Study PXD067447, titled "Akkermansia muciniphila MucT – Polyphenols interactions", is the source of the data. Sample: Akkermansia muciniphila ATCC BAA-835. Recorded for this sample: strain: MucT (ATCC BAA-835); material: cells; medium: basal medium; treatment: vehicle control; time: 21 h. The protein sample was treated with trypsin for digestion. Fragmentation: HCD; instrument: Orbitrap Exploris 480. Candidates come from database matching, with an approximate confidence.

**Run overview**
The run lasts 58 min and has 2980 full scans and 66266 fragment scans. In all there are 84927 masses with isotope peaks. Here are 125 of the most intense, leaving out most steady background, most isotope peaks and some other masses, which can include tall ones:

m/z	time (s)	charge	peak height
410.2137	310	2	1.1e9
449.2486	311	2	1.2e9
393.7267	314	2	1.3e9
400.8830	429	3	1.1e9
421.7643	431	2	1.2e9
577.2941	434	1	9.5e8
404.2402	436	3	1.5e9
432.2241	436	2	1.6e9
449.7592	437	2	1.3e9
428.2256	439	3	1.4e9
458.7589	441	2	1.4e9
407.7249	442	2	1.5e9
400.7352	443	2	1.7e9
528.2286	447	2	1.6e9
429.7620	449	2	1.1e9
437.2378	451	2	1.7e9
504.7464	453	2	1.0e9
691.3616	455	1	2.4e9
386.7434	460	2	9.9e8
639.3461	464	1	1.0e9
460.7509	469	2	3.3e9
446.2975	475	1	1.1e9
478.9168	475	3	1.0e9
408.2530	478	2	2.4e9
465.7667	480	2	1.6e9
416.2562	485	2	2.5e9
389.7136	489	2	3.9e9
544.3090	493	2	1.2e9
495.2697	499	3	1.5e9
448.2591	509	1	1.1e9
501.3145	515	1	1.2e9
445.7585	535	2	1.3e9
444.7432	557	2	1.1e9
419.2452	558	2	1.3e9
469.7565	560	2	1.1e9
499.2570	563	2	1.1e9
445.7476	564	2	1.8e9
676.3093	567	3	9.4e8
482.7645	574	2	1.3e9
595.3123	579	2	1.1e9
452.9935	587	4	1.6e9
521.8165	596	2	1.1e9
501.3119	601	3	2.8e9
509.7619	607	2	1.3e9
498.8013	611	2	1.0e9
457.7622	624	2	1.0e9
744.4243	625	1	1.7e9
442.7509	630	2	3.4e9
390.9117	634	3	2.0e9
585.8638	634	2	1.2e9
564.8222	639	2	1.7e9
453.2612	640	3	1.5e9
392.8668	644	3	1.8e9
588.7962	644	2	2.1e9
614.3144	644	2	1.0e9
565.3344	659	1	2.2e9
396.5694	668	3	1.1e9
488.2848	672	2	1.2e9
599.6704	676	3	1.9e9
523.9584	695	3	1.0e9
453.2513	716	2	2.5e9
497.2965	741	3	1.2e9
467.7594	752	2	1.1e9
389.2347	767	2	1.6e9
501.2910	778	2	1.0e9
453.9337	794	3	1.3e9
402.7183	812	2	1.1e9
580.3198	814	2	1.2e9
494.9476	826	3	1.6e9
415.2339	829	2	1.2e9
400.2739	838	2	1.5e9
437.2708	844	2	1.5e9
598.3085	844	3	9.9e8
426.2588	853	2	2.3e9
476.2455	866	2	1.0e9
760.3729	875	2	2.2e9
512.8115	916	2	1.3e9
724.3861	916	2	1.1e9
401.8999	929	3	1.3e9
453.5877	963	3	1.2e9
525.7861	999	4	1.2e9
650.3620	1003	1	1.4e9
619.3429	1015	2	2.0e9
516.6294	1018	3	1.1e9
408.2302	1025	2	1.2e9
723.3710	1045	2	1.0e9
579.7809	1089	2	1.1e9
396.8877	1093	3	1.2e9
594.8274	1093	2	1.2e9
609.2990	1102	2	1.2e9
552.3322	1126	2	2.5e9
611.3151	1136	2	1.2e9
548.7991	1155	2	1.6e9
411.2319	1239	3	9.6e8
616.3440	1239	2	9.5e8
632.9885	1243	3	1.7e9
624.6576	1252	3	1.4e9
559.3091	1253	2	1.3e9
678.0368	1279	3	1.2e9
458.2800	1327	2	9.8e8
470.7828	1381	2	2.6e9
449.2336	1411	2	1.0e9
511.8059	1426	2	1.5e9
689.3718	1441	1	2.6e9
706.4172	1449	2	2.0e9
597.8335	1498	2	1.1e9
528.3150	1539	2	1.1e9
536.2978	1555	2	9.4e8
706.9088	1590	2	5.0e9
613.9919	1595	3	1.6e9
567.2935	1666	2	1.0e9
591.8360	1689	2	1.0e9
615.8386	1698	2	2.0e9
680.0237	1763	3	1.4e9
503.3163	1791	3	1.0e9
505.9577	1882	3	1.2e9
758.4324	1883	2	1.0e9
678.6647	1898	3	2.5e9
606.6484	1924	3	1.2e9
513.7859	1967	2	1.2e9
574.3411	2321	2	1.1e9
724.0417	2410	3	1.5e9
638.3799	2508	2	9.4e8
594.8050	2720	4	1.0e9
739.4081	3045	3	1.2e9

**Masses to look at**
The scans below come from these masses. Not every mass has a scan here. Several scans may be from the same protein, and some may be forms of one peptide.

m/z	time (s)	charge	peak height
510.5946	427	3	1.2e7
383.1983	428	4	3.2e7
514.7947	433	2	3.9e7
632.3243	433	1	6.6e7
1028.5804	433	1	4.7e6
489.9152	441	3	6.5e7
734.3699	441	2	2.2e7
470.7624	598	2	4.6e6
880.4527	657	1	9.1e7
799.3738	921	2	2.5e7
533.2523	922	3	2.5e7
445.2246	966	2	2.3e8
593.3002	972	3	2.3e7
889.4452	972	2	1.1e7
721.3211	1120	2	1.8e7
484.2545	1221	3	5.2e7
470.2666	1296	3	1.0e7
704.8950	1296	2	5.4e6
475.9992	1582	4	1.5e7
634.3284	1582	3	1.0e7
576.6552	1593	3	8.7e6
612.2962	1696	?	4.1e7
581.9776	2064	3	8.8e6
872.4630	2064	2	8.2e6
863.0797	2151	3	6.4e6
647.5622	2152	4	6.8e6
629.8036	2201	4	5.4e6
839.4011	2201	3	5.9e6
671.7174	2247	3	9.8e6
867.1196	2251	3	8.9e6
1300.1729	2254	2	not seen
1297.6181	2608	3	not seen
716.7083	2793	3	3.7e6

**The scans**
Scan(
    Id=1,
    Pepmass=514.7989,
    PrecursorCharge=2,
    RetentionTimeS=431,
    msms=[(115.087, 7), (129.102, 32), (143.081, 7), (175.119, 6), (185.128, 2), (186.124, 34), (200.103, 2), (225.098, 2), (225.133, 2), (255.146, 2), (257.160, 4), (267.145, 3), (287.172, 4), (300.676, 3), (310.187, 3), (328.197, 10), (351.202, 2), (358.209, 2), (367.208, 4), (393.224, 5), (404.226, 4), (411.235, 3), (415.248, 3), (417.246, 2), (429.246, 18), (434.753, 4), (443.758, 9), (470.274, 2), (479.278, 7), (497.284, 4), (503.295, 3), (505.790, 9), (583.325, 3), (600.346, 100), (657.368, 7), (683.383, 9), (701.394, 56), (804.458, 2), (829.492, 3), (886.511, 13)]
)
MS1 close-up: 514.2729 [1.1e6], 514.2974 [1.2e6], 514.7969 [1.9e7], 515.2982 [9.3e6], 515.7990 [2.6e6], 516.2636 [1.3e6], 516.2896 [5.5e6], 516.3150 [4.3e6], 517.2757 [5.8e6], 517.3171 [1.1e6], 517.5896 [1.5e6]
Sequence: AAGKTPVTQR
Chance of being right: 99%
Protein: Phosphomethylpyrimidine synthase (thiC, B2UN46)
Peak labels:
ion	m/z
y5	600.346
y6	701.394
GK internal	186.124
b5	429.246
y8	886.511
b4	328.197
precursor-H2O^2	505.790
y8^2	443.758
y6-H2O	683.383
y9^2	479.278
b2	143.081
a2	115.087
y1	175.119
y8-H2O^2	434.753
AGK internal	257.160
GKT internal	287.172
y3	404.226
y7	829.492
y7^2	415.248
b4-H2O	310.187
b5-H2O	411.235
y4	503.295
y5^2	300.676
y5-NH3	583.325
AGKT internal	358.209
y9-H2O^2	470.274
y6^2	351.202
b3	200.103

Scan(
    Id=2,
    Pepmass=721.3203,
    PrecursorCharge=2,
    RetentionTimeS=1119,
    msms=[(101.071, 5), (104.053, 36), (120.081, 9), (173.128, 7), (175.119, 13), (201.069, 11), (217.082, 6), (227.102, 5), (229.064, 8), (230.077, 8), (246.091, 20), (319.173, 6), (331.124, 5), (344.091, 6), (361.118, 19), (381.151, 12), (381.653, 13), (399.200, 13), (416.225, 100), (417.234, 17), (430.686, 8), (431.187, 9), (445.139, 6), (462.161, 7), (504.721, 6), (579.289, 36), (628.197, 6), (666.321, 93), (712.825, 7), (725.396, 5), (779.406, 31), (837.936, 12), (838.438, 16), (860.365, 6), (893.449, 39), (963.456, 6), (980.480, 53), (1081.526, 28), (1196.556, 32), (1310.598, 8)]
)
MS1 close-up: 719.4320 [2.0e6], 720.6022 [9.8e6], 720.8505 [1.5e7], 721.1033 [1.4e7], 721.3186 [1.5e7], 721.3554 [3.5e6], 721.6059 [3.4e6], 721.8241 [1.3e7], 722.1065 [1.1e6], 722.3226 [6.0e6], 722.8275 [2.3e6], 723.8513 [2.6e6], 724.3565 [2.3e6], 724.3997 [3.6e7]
Sequence: MNDTSNLSYPGSR
Chance of being right: 99%
Protein: Phosphomethylpyrimidine synthase (thiC, B2UN46)
Peak labels:
ion	m/z
y4	416.225
y6	666.321
y9	980.480
y8	893.449
imm M	104.053
y5	579.289
y11	1196.556
y7	779.406
y10	1081.526
b2	246.091
b3	361.118
y4-NH3	399.200
y1	175.119
ND internal	230.077
y12	1310.598
b2-NH3	229.064
b4	462.161
y9-NH3	963.456
y3	319.173
b4-NH3	445.139
b3-NH3	344.091
DT internal	217.082
NDT internal	331.124

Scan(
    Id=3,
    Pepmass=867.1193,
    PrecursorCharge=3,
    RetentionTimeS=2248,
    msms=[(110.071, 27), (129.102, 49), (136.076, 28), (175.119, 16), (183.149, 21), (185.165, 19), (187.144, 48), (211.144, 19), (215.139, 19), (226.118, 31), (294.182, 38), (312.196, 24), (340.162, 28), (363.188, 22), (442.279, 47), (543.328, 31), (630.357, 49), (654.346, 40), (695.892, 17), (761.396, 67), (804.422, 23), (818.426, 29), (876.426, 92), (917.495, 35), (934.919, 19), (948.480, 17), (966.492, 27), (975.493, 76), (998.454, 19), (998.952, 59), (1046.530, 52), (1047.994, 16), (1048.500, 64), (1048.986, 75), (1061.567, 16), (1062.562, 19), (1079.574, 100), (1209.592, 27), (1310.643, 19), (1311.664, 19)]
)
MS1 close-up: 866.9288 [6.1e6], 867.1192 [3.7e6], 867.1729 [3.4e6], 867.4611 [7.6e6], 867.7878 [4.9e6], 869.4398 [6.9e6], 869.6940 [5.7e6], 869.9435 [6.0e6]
Sequence: KPGEEIPAGSLPLTYAVDMSTPVAR
Chance of being right: 99%
Protein: OmpA/MotB domain protein (Amuc_1512, B2ULE6)
Peak labels:
ion	m/z
b11	1079.574
y8	876.426
y9	975.493
y7	761.396
y10	1046.530
y6	630.357
LT-CO internal	187.144
y4	442.279
b6	654.346
y5	543.328
PAG internal	226.118
imm Y	136.076
y11	1209.592
b10	966.492
b8-H2O	804.422
IP-CO internal	183.149
LT internal	215.139
IP internal	211.144
b11-H2O isotope	1062.562
y12	1310.643
b10-H2O	948.480
y1	175.119
b11-H2O	1061.567

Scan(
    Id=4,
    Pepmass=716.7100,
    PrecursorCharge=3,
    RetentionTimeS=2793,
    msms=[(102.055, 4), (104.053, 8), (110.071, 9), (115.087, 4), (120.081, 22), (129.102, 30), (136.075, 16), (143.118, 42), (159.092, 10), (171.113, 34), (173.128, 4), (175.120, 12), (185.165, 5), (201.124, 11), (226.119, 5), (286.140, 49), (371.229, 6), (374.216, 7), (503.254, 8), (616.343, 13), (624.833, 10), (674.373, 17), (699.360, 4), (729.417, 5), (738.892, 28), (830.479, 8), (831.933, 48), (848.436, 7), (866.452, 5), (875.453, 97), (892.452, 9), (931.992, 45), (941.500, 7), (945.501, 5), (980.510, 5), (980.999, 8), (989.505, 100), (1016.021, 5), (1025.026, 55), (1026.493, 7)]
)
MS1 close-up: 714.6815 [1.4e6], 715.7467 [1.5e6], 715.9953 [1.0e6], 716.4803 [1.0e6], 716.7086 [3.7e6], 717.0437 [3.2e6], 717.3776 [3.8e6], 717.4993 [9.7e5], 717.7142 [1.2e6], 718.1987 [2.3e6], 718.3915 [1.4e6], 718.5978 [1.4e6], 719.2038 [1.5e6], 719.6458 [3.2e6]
Sequence: VADLSWEVFRDTLLEQAR
Chance of being right: 99%
Protein: Phosphomethylpyrimidine synthase (thiC, B2UN46)
Peak labels:
ion	m/z
y16^2	989.505
y14^2	875.453
y17^2	1025.026
b3	286.140
y13^2	831.933
y15^2	931.992
a2	143.118
b2	171.113
y12^2	738.892
imm F	120.081
y11^2	674.373
y5	616.343
y1	175.120
LS internal	201.124
y10^2	624.833
imm W	159.092
y4	503.254
y16-NH3^2	980.999
y7	830.479
y3	374.216
y16-H2O^2	980.510
y8	945.501
y6	729.417
y17-H2O^2	1016.021
y14-H2O^2	866.452
imm E	102.055
LS-CO internal	173.128

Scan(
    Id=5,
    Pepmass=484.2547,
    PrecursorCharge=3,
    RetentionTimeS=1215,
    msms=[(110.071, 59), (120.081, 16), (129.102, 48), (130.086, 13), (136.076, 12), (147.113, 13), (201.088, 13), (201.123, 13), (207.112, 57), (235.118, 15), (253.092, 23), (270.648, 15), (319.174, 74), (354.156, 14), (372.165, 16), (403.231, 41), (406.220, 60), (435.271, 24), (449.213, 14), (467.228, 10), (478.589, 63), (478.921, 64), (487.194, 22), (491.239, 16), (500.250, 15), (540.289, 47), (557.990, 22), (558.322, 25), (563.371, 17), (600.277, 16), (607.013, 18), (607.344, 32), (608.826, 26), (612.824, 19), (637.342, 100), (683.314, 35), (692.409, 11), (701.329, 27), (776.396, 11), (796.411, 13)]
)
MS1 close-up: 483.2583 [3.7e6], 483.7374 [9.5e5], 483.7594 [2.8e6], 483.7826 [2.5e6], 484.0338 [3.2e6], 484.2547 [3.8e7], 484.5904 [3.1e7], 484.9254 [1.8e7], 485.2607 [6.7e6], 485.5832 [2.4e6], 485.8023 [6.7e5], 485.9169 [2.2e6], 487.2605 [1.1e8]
Sequence: SFHDLTLPHANAK
Chance of being right: 99%
Protein: Phosphomethylpyrimidine synthase (thiC, B2UN46)
Peak labels:
ion	m/z
y6	637.342
y6^2	319.174
y11^3	406.220
imm H	110.071
a2	207.112
y1-H2O	129.102
y5	540.289
y4	403.231
b6-H2O	683.314
b6	701.329
y11^2	608.826
HD internal	253.092
b4	487.194
b3	372.165
PHANA internal	491.239
b5	600.277
imm F	120.081
PH internal	235.118
y5^2	270.648
b3-H2O	354.156
y1-NH3	130.086
y2-NH3	201.123
y1	147.113
HDLT internal	467.228

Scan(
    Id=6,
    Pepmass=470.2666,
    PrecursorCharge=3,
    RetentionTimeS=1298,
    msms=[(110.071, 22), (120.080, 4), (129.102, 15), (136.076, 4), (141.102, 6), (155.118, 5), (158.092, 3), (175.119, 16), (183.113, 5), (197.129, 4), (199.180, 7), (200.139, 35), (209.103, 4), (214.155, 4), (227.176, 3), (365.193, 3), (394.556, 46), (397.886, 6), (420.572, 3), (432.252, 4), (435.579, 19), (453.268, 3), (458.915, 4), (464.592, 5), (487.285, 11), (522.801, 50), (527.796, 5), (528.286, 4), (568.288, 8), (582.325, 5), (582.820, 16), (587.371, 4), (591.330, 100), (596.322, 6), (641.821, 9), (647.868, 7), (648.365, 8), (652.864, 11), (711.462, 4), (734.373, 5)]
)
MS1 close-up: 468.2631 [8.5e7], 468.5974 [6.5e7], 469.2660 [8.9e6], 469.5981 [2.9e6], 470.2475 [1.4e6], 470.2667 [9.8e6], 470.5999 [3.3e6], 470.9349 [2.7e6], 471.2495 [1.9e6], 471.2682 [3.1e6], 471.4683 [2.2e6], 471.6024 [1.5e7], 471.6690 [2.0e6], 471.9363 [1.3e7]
Sequence: NIHATREWILR
Chance of being right: 99%
Protein: Phosphomethylpyrimidine synthase (thiC, B2UN46)
Peak labels:
ion	m/z
y9^2	591.330
y8^2	522.801
y9^3	394.556
a2	200.139
imm H	110.071
y9-NH3^2	582.820
y1	175.119
y7^2	487.285
y10^2 isotope	648.365
y10^2	647.868
IL-CO internal	199.180
precursor-NH3^3	464.592
y9-H2O^2	582.325
HA internal	209.103
y4	587.371
y10^3	432.252
IL internal	227.176
b3	365.193
y1-NH3	158.092

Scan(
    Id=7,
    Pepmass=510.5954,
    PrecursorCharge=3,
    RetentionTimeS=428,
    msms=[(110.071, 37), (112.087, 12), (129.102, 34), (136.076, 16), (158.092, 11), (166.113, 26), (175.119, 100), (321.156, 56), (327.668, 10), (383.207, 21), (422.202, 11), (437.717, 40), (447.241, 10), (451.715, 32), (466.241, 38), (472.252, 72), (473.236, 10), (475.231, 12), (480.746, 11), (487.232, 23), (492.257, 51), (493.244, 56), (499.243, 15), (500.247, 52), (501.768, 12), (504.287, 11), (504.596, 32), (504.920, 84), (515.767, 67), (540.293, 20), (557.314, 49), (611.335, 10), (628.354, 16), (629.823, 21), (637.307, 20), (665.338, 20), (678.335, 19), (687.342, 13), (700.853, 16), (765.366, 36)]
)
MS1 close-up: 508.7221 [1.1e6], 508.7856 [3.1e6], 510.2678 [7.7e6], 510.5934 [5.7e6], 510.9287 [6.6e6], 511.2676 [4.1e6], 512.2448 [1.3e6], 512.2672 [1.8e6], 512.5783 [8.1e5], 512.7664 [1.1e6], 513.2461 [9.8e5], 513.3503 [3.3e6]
Sequence: DRLDHQHAPERR
Chance of being right: 99%
Protein: Phosphomethylpyrimidine synthase (thiC, B2UN46)
Peak labels:
ion	m/z
y1	175.119
precursor-NH3^3	504.920
a4	472.252
y8^2	515.767
b4	500.247
y4	557.314
imm H	110.071
b6	765.366
b7^2	451.715
precursor-H2O^3	504.596
y2^2	166.113
b8^2	487.232
y6^2	383.207
y10^2	629.823
b5	637.307
y4-NH3	540.293
b11^2	678.335
y5	628.354
imm R-NH3	112.087
y1-NH3	158.092
y5-NH3	611.335
y7^2	447.241

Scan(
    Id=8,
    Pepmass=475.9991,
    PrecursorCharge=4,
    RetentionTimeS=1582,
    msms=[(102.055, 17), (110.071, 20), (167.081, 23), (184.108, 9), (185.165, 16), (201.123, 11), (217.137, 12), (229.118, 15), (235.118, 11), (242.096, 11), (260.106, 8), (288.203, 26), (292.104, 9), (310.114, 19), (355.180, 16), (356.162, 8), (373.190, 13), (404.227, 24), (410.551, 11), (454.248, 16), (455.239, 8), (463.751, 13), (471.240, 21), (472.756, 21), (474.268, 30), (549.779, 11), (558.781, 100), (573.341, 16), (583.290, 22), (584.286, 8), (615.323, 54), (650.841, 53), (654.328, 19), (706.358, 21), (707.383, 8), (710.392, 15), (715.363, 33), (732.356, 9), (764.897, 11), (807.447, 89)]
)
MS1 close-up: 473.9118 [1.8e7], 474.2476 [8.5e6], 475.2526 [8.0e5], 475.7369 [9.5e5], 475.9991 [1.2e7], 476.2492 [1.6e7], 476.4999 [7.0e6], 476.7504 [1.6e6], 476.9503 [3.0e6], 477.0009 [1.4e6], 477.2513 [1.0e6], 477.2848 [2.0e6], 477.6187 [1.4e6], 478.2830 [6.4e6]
Sequence: QMIVEALGDHPHVGEIR
Chance of being right: 99%
Protein: Adenosylmethionine-8-amino-7-oxononanoate aminotransferase (bioA, B2UNW1)
Peak labels:
ion	m/z
y10^2	558.781
y7	807.447
y11^2	615.323
y12^2	650.841
y13^2	715.363
y4	474.268
y2	288.203
y7^2	404.227
b5-H2O	583.290
y8^2	472.756
y13-H2O^2	706.358
imm H	110.071
b6-H2O	654.328
GDH internal	310.114
imm E	102.055
b4-H2O	454.248
y5	573.341
b3-H2O	355.180
y6	710.392
VE internal	229.118
b3	373.190
y8-H2O^2	463.751
HP internal	235.118
b2-H2O	242.096
y10-H2O^2	549.779
VE-CO internal	201.123
y14^2	764.897
y11^3	410.551
b2	260.106
b3-NH3	356.162

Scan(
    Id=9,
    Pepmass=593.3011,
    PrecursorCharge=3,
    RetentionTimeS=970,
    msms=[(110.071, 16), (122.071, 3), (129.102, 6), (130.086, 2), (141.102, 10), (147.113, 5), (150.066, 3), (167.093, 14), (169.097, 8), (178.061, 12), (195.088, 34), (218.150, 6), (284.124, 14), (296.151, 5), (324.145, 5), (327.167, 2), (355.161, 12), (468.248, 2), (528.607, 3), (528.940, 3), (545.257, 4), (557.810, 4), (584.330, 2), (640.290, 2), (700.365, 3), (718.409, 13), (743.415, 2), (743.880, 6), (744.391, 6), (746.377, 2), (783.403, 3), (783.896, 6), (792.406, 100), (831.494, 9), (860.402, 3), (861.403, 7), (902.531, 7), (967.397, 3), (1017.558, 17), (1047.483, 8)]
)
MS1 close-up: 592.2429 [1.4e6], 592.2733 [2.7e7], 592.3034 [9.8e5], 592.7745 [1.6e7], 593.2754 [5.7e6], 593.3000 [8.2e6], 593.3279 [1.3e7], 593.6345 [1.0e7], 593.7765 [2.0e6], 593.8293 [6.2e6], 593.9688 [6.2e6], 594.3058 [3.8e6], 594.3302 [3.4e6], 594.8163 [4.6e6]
Sequence: GHPSAQWRDNALAQAR
Chance of being right: 90%
Protein: Phosphomethylpyrimidine synthase (thiC, B2UN46)
Peak labels:
ion	m/z
y14^2	792.406
b2	195.088
imm H	110.071
a2	167.093
y13^2	743.880
y14-NH3^2	783.896
y14-H2O^2	783.403
y14^3 isotope	528.940
y14^3	528.607
y12^2	700.365
y7	743.415

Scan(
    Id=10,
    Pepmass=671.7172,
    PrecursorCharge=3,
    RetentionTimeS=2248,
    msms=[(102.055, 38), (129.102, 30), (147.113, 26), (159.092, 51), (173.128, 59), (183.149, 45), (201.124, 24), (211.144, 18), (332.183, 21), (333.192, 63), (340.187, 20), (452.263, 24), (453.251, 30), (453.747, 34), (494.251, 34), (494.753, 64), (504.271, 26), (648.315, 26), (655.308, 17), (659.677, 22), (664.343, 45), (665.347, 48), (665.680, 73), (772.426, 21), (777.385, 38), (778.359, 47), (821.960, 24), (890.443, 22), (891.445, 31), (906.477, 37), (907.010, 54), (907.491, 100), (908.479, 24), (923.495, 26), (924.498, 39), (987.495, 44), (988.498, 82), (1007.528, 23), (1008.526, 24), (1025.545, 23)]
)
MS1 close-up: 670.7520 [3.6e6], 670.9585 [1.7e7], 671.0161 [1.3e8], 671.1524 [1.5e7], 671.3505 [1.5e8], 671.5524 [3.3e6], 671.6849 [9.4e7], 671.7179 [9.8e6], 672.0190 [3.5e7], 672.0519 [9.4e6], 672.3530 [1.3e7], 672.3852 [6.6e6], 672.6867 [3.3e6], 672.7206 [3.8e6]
Sequence: SLGLVNAIELVENRETKK
Chance of being right: 60%
Protein: Adenosylmethionine-8-amino-7-oxononanoate aminotransferase (bioA, B2UNW1), if the peptide is right
Peak labels:
ion	m/z
a2	173.128
y16^2	907.010
imm E	102.055
y1-H2O	129.102
y1	147.113
b2	201.124
y14^2	821.960
y13^2	772.426
Another precursor seems to contribute: QALRPDLETPIEWEWK, charge 3, m/z 671.02; its peaks: y2 333.192, y4 648.315, y6 890.443, b8 923.495, y7 987.495

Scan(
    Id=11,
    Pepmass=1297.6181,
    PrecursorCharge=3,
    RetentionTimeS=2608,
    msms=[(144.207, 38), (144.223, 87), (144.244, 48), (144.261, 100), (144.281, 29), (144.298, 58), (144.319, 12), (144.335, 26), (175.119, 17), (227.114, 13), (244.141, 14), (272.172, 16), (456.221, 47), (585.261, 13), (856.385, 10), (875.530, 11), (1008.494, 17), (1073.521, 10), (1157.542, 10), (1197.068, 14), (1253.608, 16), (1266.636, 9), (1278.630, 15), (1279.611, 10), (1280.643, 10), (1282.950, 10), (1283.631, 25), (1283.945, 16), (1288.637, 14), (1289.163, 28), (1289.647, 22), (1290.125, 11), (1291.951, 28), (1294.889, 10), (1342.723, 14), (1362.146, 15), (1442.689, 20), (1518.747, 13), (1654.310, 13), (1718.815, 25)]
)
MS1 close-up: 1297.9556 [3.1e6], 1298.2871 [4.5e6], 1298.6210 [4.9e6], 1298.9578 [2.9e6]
Sequence: SRPDEAAEALETLTMMPRPSELEAQEGFGPSSMVAR
Chance of being right: 60%
Protein: Phosphomethylpyrimidine synthase (thiC, B2UN46), if the peptide is right
Peak labels:
ion	m/z
b4	456.221
precursor-NH3^3	1291.951
y10	1008.494
y1	175.119
b2	244.141
b5	585.261
b2-NH3	227.114
b8	856.385

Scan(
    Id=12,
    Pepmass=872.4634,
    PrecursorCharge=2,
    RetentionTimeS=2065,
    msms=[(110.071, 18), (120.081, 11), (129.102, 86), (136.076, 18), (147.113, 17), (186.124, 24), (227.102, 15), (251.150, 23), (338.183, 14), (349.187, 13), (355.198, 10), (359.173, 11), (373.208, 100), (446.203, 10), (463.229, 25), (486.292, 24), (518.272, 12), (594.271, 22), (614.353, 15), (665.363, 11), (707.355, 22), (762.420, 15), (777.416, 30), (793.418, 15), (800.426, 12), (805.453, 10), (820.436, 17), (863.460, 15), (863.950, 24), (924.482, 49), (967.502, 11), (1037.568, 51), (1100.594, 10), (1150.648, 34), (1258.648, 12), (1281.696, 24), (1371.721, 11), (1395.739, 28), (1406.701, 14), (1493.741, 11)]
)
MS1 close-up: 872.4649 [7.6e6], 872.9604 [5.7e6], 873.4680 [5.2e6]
Sequence: YGKNMLLFYQLPEK
Chance of being right: 99%
Protein: Methyltransferase (Amuc_0475, B2UNU3)
Peak labels:
ion	m/z
y3	373.208
y1-H2O	129.102
y8	1037.568
y7	924.482
y9	1150.648
y6	777.416
y11	1395.739
b4	463.229
y10	1281.696
GK internal	186.124
y4	486.292
precursor-NH3^2	863.950
b6	707.355
b5	594.271
imm Y	136.076
b7	820.436
y1	147.113
y12^2	762.420
PE internal	227.102
y5	614.353
precursor-H2O^2	863.460
b3	349.187
imm F	120.081
b11	1371.721
b8	967.502
NML internal	359.173
y3-H2O	355.198
b4-NH3	446.203

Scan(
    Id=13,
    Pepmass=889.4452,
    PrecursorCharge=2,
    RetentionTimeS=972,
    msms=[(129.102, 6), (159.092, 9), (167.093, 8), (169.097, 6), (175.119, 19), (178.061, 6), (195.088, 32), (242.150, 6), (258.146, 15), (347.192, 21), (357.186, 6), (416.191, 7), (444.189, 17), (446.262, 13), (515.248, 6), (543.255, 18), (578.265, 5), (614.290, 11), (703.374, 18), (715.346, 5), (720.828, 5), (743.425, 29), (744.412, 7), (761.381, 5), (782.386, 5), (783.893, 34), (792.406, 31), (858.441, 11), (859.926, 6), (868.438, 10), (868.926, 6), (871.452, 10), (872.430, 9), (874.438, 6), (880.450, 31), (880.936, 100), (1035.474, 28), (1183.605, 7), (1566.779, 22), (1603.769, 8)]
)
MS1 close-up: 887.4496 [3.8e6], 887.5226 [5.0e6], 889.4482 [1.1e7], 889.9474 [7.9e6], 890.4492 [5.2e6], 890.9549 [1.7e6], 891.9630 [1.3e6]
Sequence: GHPSAQWRDNALAQAR
Chance of being right: 90%
Protein: Phosphomethylpyrimidine synthase (thiC, B2UN46)
Peak labels:
ion	m/z
precursor-NH3^2	880.936
y14-NH3^2	783.893
b2	195.088
y14^2	792.406
precursor-H2O^2	880.450
b9	1035.474
y14-NH3	1566.779
y1	175.119
y8	858.441
imm W	159.092
a2	167.093
b15	1603.769
y10-NH3	1183.605
y3-NH3	357.186
b6	578.265

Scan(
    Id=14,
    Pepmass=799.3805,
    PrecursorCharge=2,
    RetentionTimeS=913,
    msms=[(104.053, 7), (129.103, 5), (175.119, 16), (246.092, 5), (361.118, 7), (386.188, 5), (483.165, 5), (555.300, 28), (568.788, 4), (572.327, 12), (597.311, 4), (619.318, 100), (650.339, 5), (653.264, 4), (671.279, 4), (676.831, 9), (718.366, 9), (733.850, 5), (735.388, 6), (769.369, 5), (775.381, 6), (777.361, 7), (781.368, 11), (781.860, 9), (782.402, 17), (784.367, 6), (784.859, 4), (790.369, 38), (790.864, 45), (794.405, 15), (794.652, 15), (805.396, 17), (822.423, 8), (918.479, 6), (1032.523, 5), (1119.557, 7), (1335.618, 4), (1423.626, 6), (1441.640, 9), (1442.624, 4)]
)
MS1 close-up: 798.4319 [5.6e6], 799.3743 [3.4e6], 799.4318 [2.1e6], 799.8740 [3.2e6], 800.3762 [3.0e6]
Compared with scan 2, this peptide measures about 156.12 Da heavier. The peaks in common include that scan's b2, b3 and y1. Shifted by that mass: scan 2's y6 to 822.423 (y7 here).
Sequence: MNDTSNLSYPGSRR
Chance of being right: 90%
Protein: Phosphomethylpyrimidine synthase (thiC, B2UN46)
Peak labels:
ion	m/z
y11^2	619.318
precursor-NH3^2	790.864
precursor-H2O^2	790.369
y5-NH3	555.300
y7-NH3	805.396
y1	175.119
y5	572.327
y6-NH3	718.366
y12^2	676.831
y7	822.423
imm M	104.053
b3	361.118
y10-NH3	1119.557
b13	1423.626
y6	735.388
y8-NH3	918.479
y9-NH3	1032.523
y13^2	733.850
b2	246.092
y12-NH3	1335.618

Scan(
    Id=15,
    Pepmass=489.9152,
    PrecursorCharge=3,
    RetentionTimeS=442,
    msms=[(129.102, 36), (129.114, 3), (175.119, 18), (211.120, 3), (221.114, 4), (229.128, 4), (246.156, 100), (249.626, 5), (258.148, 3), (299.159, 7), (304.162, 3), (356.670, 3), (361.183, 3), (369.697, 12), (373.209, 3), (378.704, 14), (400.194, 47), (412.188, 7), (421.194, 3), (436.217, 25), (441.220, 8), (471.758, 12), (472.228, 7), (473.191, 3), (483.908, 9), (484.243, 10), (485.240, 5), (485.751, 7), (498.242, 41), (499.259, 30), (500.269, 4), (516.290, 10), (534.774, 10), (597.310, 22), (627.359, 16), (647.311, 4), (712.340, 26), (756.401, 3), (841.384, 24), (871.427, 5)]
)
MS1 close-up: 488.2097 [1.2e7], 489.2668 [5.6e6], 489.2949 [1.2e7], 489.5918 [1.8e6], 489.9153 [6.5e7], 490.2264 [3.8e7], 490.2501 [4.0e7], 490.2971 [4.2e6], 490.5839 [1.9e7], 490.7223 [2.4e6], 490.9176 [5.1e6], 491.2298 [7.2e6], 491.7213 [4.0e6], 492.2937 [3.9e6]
Sequence: ARGDVKEDVGHER
Chance of being right: 99%
Protein: Phosphomethylpyrimidine synthase (thiC, B2UN46)
Peak labels:
ion	m/z
b4	400.194
y4	498.242
b5	499.259
y6	712.340
b8^2	436.217
y7	841.384
y5	597.310
y1	175.119
b6	627.359
b7^2	378.704
b7-H2O^2	369.697
precursor-NH3^3	484.243
y9^2	534.774
precursor-H2O^3	483.908
y3	441.220
y7-H2O^2	412.188
b9^2	485.751
y5^2	299.159
y4^2	249.626
b8	871.427
y8^2	485.240
b12^2	647.311
y3^2	221.114
b7	756.401
y6^2	356.670
y2	304.162
imm R	129.114
y7^2	421.194
b2-NH3	211.120

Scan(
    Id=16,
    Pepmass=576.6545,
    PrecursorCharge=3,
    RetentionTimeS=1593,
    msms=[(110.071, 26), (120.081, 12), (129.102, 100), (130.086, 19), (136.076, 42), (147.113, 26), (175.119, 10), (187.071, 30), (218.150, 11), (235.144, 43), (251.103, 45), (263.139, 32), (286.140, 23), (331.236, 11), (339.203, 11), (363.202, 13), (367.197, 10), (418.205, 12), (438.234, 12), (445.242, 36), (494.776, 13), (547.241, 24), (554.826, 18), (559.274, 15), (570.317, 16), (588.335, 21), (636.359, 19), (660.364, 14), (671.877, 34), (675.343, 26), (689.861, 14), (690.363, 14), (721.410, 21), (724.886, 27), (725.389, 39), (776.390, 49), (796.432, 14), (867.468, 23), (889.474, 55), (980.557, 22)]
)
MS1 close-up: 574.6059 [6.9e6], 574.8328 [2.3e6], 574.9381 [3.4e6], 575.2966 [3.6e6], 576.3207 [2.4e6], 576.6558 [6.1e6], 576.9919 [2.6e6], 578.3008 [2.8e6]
Sequence: EGVVAYKLAAHAADLAK via the M+1 peak
Chance of being right: 99%
Protein: Phosphomethylpyrimidine synthase (thiC, B2UN46)
Peak labels:
ion	m/z
y1-H2O	129.102
imm Y	136.076
y7	725.389
y13^2	671.877
b2	187.071
y1	147.113
imm H	110.071
y9	867.468
b3	286.140
y10	980.557
y14^2	721.410
y6	588.335
y12^2	636.359
y1-NH3	130.086
y11^2	554.826
b11^2	570.317
b14-H2O^2 isotope	690.363
b14-H2O^2	689.861
y8	796.432
y7^2	363.202
b5-H2O	438.234
y3	331.236
y2	218.150
b4-H2O	367.197

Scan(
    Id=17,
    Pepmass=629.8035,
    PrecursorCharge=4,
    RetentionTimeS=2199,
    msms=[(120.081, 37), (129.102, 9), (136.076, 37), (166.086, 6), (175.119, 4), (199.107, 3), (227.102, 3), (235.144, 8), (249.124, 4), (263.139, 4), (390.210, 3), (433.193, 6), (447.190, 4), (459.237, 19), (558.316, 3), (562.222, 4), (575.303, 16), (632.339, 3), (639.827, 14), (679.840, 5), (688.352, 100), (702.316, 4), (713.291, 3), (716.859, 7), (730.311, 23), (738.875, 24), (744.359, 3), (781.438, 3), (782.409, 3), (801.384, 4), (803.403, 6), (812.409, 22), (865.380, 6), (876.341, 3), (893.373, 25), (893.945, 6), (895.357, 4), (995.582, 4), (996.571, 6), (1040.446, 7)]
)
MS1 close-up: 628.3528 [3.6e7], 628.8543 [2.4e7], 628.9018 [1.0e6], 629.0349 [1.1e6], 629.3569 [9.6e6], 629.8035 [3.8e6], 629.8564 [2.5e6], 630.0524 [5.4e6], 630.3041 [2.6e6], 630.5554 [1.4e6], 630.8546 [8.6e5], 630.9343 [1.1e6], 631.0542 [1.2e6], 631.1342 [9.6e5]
Sequence: NGCRMPAYFTPEFVRDEIASGR
Chance of being right: 99%
Protein: Phosphomethylpyrimidine synthase (thiC, B2UN46)
Peak labels:
ion	m/z
y12^2	688.352
imm Y	136.076
imm F	120.081
b8	893.373
y13^2	738.875
b7	730.311
y14^2	812.409
y12^3	459.237
y10^2	575.303
y11^2	639.827
b9	1040.446
y15^2	893.945
y14-H2O^2	803.403
a8	865.380
y12-NH3^2	679.840
y21^3	801.384
a7	702.316
b8^2	447.190
y1	175.119
b5	562.222
FT internal	249.124
PE internal	227.102
y6	632.339
TP internal	199.107
b7-NH3	713.291
b8-NH3	876.341
y4	390.210

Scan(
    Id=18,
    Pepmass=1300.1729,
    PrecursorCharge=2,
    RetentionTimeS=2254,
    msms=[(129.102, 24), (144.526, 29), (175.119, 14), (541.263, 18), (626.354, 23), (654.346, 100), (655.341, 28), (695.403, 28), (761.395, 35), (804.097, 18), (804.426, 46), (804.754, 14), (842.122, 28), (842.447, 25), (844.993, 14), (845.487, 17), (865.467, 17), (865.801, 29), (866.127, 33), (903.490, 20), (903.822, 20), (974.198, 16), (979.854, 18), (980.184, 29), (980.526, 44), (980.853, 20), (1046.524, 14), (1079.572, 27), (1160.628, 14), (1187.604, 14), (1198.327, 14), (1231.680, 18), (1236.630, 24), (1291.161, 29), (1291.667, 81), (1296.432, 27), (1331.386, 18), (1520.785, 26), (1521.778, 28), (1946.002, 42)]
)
The same neutral mass as scan 3, at another charge and at about the same time. The peaks in common include scan 3's b6, b11, y1, y7 and y10.
Sequence: KPGEEIPAGSLPLTYAVDMSTPVAR
Chance of being right: 90%
Protein: OmpA/MotB domain protein (Amuc_1512, B2ULE6)
Peak labels:
ion	m/z
b6	654.346
precursor-NH3^2	1291.667
b8-H2O	804.426
y19	1946.002
y7	761.395
precursor-H2O^2	1291.161
y14 isotope	1521.778
b11	1079.572
y14	1520.785
a6	626.354
b5	541.263
y23^2	1187.604
y10	1046.524
y1	175.119

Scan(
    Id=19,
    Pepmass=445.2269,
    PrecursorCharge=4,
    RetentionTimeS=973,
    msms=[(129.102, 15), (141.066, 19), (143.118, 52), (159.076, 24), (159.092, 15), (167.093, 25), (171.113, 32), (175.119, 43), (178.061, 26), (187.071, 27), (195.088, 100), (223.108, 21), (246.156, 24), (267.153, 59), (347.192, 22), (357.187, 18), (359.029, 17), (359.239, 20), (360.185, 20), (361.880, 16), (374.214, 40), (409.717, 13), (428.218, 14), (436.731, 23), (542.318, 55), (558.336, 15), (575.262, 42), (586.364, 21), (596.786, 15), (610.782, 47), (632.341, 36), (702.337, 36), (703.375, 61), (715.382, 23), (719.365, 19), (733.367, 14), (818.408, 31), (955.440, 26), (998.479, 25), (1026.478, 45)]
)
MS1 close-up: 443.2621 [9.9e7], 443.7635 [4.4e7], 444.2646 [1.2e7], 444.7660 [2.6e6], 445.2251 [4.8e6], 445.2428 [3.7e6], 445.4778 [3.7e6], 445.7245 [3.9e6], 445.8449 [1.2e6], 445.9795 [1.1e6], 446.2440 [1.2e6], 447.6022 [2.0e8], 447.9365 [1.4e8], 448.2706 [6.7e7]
Sequence: GHPSAQWRDNALAQAR
Chance of being right: 90%
Protein: Phosphomethylpyrimidine synthase (thiC, B2UN46)
Peak labels:
ion	m/z
b2	195.088
b11^2	610.782
y1	175.119
b10^2	575.262
y3	374.214
a2	167.093
y2	246.156
y3-NH3	357.187
y5	558.336
imm W	159.092
Another precursor seems to contribute: ADAWVAEK, charge 2, m/z 445.23; its peaks: b2 187.071, y3 347.192, y5 632.341, y6 703.375, y7 818.408

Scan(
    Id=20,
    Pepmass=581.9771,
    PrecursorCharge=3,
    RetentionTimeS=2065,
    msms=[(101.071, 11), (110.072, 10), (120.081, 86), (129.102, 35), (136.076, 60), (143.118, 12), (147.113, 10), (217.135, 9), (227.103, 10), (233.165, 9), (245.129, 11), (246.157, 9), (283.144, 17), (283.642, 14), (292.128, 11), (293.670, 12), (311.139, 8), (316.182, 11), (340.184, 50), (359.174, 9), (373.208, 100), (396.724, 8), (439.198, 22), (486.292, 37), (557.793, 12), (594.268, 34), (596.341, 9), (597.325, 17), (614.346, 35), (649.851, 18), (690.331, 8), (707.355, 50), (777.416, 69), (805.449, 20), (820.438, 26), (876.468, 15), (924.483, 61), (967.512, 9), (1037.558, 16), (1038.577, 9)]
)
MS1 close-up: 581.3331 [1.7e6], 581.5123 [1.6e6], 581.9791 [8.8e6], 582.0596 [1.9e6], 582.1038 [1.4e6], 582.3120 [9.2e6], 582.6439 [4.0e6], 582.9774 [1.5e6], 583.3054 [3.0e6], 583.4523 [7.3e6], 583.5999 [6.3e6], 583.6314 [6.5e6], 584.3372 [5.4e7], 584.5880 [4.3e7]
The same neutral mass as scan 12, at another charge and at about the same time. The peaks in common include scan 12's b8, y1, y3, y4, y5, y6, y7 and y8.
Sequence: YGKNMLLFYQLPEK
Chance of being right: 99%
Protein: Methyltransferase (Amuc_0475, B2UNU3)
Peak labels:
ion	m/z
y3	373.208
imm F	120.081
y6	777.416
y7	924.483
imm Y	136.076
LPE internal	340.184
b6	707.355
y4	486.292
y5	614.346
y1-H2O	129.102
b5	594.268
b7	820.438
FYQ internal	439.198
FY-CO internal	283.144
y5-NH3	597.325
y8	1037.558
YQ internal	292.128
imm Q	101.071
ML internal	245.129
y1	147.113
PE internal	227.103
b8	967.512
ML-CO internal	217.135
NML internal	359.174
y5-H2O	596.341
FY internal	311.139
b6-NH3	690.331

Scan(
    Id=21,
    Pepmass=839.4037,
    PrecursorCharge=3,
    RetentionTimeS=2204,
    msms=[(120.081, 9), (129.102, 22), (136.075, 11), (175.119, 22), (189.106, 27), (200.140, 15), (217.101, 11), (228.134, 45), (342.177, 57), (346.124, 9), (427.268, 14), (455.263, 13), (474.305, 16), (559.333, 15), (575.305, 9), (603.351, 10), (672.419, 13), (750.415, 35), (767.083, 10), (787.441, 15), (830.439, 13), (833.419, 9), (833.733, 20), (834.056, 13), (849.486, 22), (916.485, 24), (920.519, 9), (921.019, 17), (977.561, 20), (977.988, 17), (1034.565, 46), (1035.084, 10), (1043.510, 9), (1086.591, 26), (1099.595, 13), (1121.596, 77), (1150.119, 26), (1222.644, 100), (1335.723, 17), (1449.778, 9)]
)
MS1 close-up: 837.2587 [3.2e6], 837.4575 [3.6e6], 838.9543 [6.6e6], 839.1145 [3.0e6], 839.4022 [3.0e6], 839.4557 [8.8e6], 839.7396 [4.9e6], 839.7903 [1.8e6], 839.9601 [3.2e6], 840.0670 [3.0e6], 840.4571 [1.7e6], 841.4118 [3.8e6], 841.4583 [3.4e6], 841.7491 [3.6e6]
Sequence: NGCRMPAYFTPEFVRDEIASGR
Chance of being right: 60%
Protein: Phosphomethylpyrimidine synthase (thiC, B2UN46), if the peptide is right
Peak labels:
ion	m/z
y1	175.119
precursor-NH3^3	833.733
y17^2	977.988
imm Y	136.075
imm F	120.081
y10^2	575.305
y18^2	1043.510
Another precursor seems to contribute: CITEDLGIKLENVGIEDLGQAKR, charge 3, m/z 838.79; its peaks: b2 217.101, y5 559.333, y6 672.419, y7 787.441, y8 916.485, b10 1086.591

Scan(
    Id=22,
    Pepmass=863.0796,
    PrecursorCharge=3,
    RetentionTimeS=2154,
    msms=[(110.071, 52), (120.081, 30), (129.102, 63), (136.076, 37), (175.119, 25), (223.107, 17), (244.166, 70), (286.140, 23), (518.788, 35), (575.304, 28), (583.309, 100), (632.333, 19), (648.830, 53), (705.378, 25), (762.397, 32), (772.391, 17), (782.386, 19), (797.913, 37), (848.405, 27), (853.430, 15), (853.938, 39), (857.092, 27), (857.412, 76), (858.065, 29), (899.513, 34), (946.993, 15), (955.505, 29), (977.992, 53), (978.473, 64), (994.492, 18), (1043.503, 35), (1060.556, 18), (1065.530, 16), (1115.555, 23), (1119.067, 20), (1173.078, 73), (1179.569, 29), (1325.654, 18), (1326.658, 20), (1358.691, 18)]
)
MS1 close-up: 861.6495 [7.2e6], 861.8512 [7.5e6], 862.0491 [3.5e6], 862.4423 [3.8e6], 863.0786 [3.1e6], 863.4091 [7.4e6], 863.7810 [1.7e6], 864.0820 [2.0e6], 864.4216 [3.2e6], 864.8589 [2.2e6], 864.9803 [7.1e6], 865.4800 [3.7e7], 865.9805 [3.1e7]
Sequence: NGC(+71.04)RMPAYFTPEFVRDEIASGR
Chance of being right: 35%
Protein: Phosphomethylpyrimidine synthase (thiC, B2UN46), if the peptide is right
Peak labels:
ion	m/z
precursor-NH3^3	857.412
y17^2	977.992
imm Y	136.076
y18^2	1043.503
imm F	120.081
y10^2	575.304
y1	175.119
y6	632.333
y12-NH3	1358.691

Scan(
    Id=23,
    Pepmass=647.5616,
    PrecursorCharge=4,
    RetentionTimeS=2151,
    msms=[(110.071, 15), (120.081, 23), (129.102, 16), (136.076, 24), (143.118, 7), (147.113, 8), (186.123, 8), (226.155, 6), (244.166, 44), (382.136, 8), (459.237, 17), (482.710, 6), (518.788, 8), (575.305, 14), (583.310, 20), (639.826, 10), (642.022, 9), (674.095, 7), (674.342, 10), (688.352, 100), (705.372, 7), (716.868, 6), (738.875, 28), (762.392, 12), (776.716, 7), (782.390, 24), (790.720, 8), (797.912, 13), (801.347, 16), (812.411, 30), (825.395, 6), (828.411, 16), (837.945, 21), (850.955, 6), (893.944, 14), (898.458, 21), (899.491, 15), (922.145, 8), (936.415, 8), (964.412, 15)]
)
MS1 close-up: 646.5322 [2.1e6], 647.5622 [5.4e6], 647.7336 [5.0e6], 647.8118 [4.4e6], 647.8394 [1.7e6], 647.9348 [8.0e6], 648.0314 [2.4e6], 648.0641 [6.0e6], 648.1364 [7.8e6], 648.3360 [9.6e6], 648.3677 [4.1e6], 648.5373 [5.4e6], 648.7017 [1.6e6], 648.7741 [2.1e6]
Sequence: NGC(+71.04)RMPAYFTPEFVRDEIASGR
Chance of being right: 35%
Protein: Phosphomethylpyrimidine synthase (thiC, B2UN46), if the peptide is right
Peak labels:
ion	m/z
y12^2	688.352
y14^2	812.411
y13^2	738.875
imm Y	136.076
imm F	120.081
y12^3	459.237
b7	801.347
b8	964.412
y10^2	575.305
y15^2	893.944
y11^2	639.826
a8	936.415
b8^2	482.710

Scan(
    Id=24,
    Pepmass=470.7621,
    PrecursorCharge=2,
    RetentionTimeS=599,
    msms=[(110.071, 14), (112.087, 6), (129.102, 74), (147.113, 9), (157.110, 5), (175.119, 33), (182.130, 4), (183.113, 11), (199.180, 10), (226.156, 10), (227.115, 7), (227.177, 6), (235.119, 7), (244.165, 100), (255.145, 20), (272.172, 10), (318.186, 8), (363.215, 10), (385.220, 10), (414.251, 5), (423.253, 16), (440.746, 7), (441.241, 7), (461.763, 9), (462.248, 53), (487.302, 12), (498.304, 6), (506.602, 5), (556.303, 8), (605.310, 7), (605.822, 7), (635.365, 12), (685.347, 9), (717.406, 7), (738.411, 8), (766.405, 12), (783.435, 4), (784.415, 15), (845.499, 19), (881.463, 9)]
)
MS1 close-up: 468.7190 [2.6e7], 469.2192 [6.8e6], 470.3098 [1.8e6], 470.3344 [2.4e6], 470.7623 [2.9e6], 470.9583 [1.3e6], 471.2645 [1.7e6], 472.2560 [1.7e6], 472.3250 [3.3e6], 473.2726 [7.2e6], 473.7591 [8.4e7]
Sequence: RVEIHMR
Chance of being right: 99%
Protein: OmpA/MotB domain protein (Amuc_1512, B2ULE6)
Peak labels:
ion	m/z
precursor-NH3^2	462.248
y1	175.119
y6	784.415
imm H	110.071
b6	766.405
b5	635.365
b3	385.220
y5	685.347
a6	738.411
y4	556.303
b5^2	318.186
imm R-NH3	112.087
b4	498.304
y1-H2O	157.110

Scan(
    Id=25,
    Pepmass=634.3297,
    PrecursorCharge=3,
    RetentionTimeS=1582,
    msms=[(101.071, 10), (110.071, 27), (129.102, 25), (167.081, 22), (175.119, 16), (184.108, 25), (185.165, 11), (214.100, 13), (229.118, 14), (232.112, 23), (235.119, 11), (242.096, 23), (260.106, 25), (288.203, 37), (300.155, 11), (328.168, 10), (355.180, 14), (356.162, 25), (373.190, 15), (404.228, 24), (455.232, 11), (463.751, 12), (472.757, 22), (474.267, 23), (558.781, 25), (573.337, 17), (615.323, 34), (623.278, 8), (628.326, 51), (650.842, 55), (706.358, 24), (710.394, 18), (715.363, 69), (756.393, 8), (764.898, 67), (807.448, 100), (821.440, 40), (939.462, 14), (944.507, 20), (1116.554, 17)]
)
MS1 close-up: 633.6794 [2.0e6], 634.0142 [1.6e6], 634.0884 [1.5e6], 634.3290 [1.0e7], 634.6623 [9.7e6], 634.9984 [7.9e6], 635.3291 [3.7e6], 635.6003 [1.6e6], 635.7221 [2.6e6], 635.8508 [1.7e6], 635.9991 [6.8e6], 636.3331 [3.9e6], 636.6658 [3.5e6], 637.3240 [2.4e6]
The same neutral mass as scan 8, at another charge and at about the same time. The peaks in common include scan 8's y7, y7^2, y8^2, y10^2, y11^2, y12^2, y13^2 and y14^2.
Sequence: QMIVEALGDHPHVGEIR
Chance of being right: 99%
Protein: Adenosylmethionine-8-amino-7-oxononanoate aminotransferase (bioA, B2UNW1)
Peak labels:
ion	m/z
y7	807.448
y13^2	715.363
y14^2	764.898
y12^2	650.842
precursor-H2O^3	628.326
y15^2	821.440
y2	288.203
y11^2	615.323
imm H	110.071
y10^2	558.781
b2	260.106
b3-NH3	356.162
y13-H2O^2	706.358
y7^2	404.228
b2-H2O	242.096
a2	232.112
y4	474.267
y8^2	472.757
y8	944.507
y6	710.394
y10	1116.554
y5	573.337
y1	175.119
b3	373.190
b3-H2O	355.180
b9-H2O	939.462
VE internal	229.118
y8-H2O^2	463.751
VEA internal	300.155
HP internal	235.119
b4-NH3	455.232
a1	101.071

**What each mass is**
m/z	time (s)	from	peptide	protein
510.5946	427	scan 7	DRLDHQHAPERR	thiC
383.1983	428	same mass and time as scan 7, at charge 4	DRLDHQHAPERR	thiC
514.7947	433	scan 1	AAGKTPVTQR	thiC
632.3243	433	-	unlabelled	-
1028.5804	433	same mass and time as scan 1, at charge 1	AAGKTPVTQR	thiC
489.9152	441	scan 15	ARGDVKEDVGHER	thiC
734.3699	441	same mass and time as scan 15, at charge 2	ARGDVKEDVGHER	thiC
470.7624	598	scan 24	RVEIHMR	OmpA/MotB domain protein (B2ULE6)
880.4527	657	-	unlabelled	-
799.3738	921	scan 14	MNDTSNLSYPGSRR	thiC
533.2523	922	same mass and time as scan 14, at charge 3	MNDTSNLSYPGSRR	thiC
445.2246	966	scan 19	GHPSAQWRDNALAQAR	thiC
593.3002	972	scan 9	GHPSAQWRDNALAQAR	thiC
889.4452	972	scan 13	GHPSAQWRDNALAQAR	thiC
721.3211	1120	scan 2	MNDTSNLSYPGSR	thiC
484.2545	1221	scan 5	SFHDLTLPHANAK	thiC
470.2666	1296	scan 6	NIHATREWILR	thiC
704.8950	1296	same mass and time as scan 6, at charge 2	NIHATREWILR	thiC
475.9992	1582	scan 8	QMIVEALGDHPHVGEIR	bioA
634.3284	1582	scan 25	QMIVEALGDHPHVGEIR	bioA
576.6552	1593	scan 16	EGVVAYKLAAHAADLAK via the M+1 peak	thiC
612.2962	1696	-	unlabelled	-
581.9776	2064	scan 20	YGKNMLLFYQLPEK	Methyltransferase (B2UNU3)
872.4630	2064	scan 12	YGKNMLLFYQLPEK	Methyltransferase (B2UNU3)
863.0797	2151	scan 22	NGC(+71.04)RMPAYFTPEFVRDEIASGR (only a guess)	thiC, if the peptide is right
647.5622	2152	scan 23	NGC(+71.04)RMPAYFTPEFVRDEIASGR (only a guess)	thiC, if the peptide is right
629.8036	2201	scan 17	NGCRMPAYFTPEFVRDEIASGR	thiC
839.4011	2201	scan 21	NGCRMPAYFTPEFVRDEIASGR (uncertain)	thiC, if the peptide is right
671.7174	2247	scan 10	SLGLVNAIELVENRETKK (uncertain)	bioA, if the peptide is right
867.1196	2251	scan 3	KPGEEIPAGSLPLTYAVDMSTPVAR	OmpA/MotB domain protein (B2ULE6)
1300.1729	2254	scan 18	KPGEEIPAGSLPLTYAVDMSTPVAR	OmpA/MotB domain protein (B2ULE6)
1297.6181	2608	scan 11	SRPDEAAEALETLTMMPRPSELEAQEGFGPSSMVAR (uncertain)	thiC, if the peptide is right
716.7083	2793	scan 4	VADLSWEVFRDTLLEQAR	thiC

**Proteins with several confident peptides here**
- Scans 1, 2, 4, 5, 6, 7, 9, 13, 14, 15, 16, 17 and 19: 11 peptides of Phosphomethylpyrimidine synthase (thiC, B2UN46). These scans cover residues 1-14, 82-94, 98-107, 182-215, 279-289, 311-328, 516-548 and 568-580 of its 607 residues. Scans 11, 21, 22 and 23 may belong here too.
- Scans 3, 18 and 24: 2 peptides of OmpA/MotB domain protein (Amuc_1512, B2ULE6). These scans cover residues 348-379 of its 478 residues.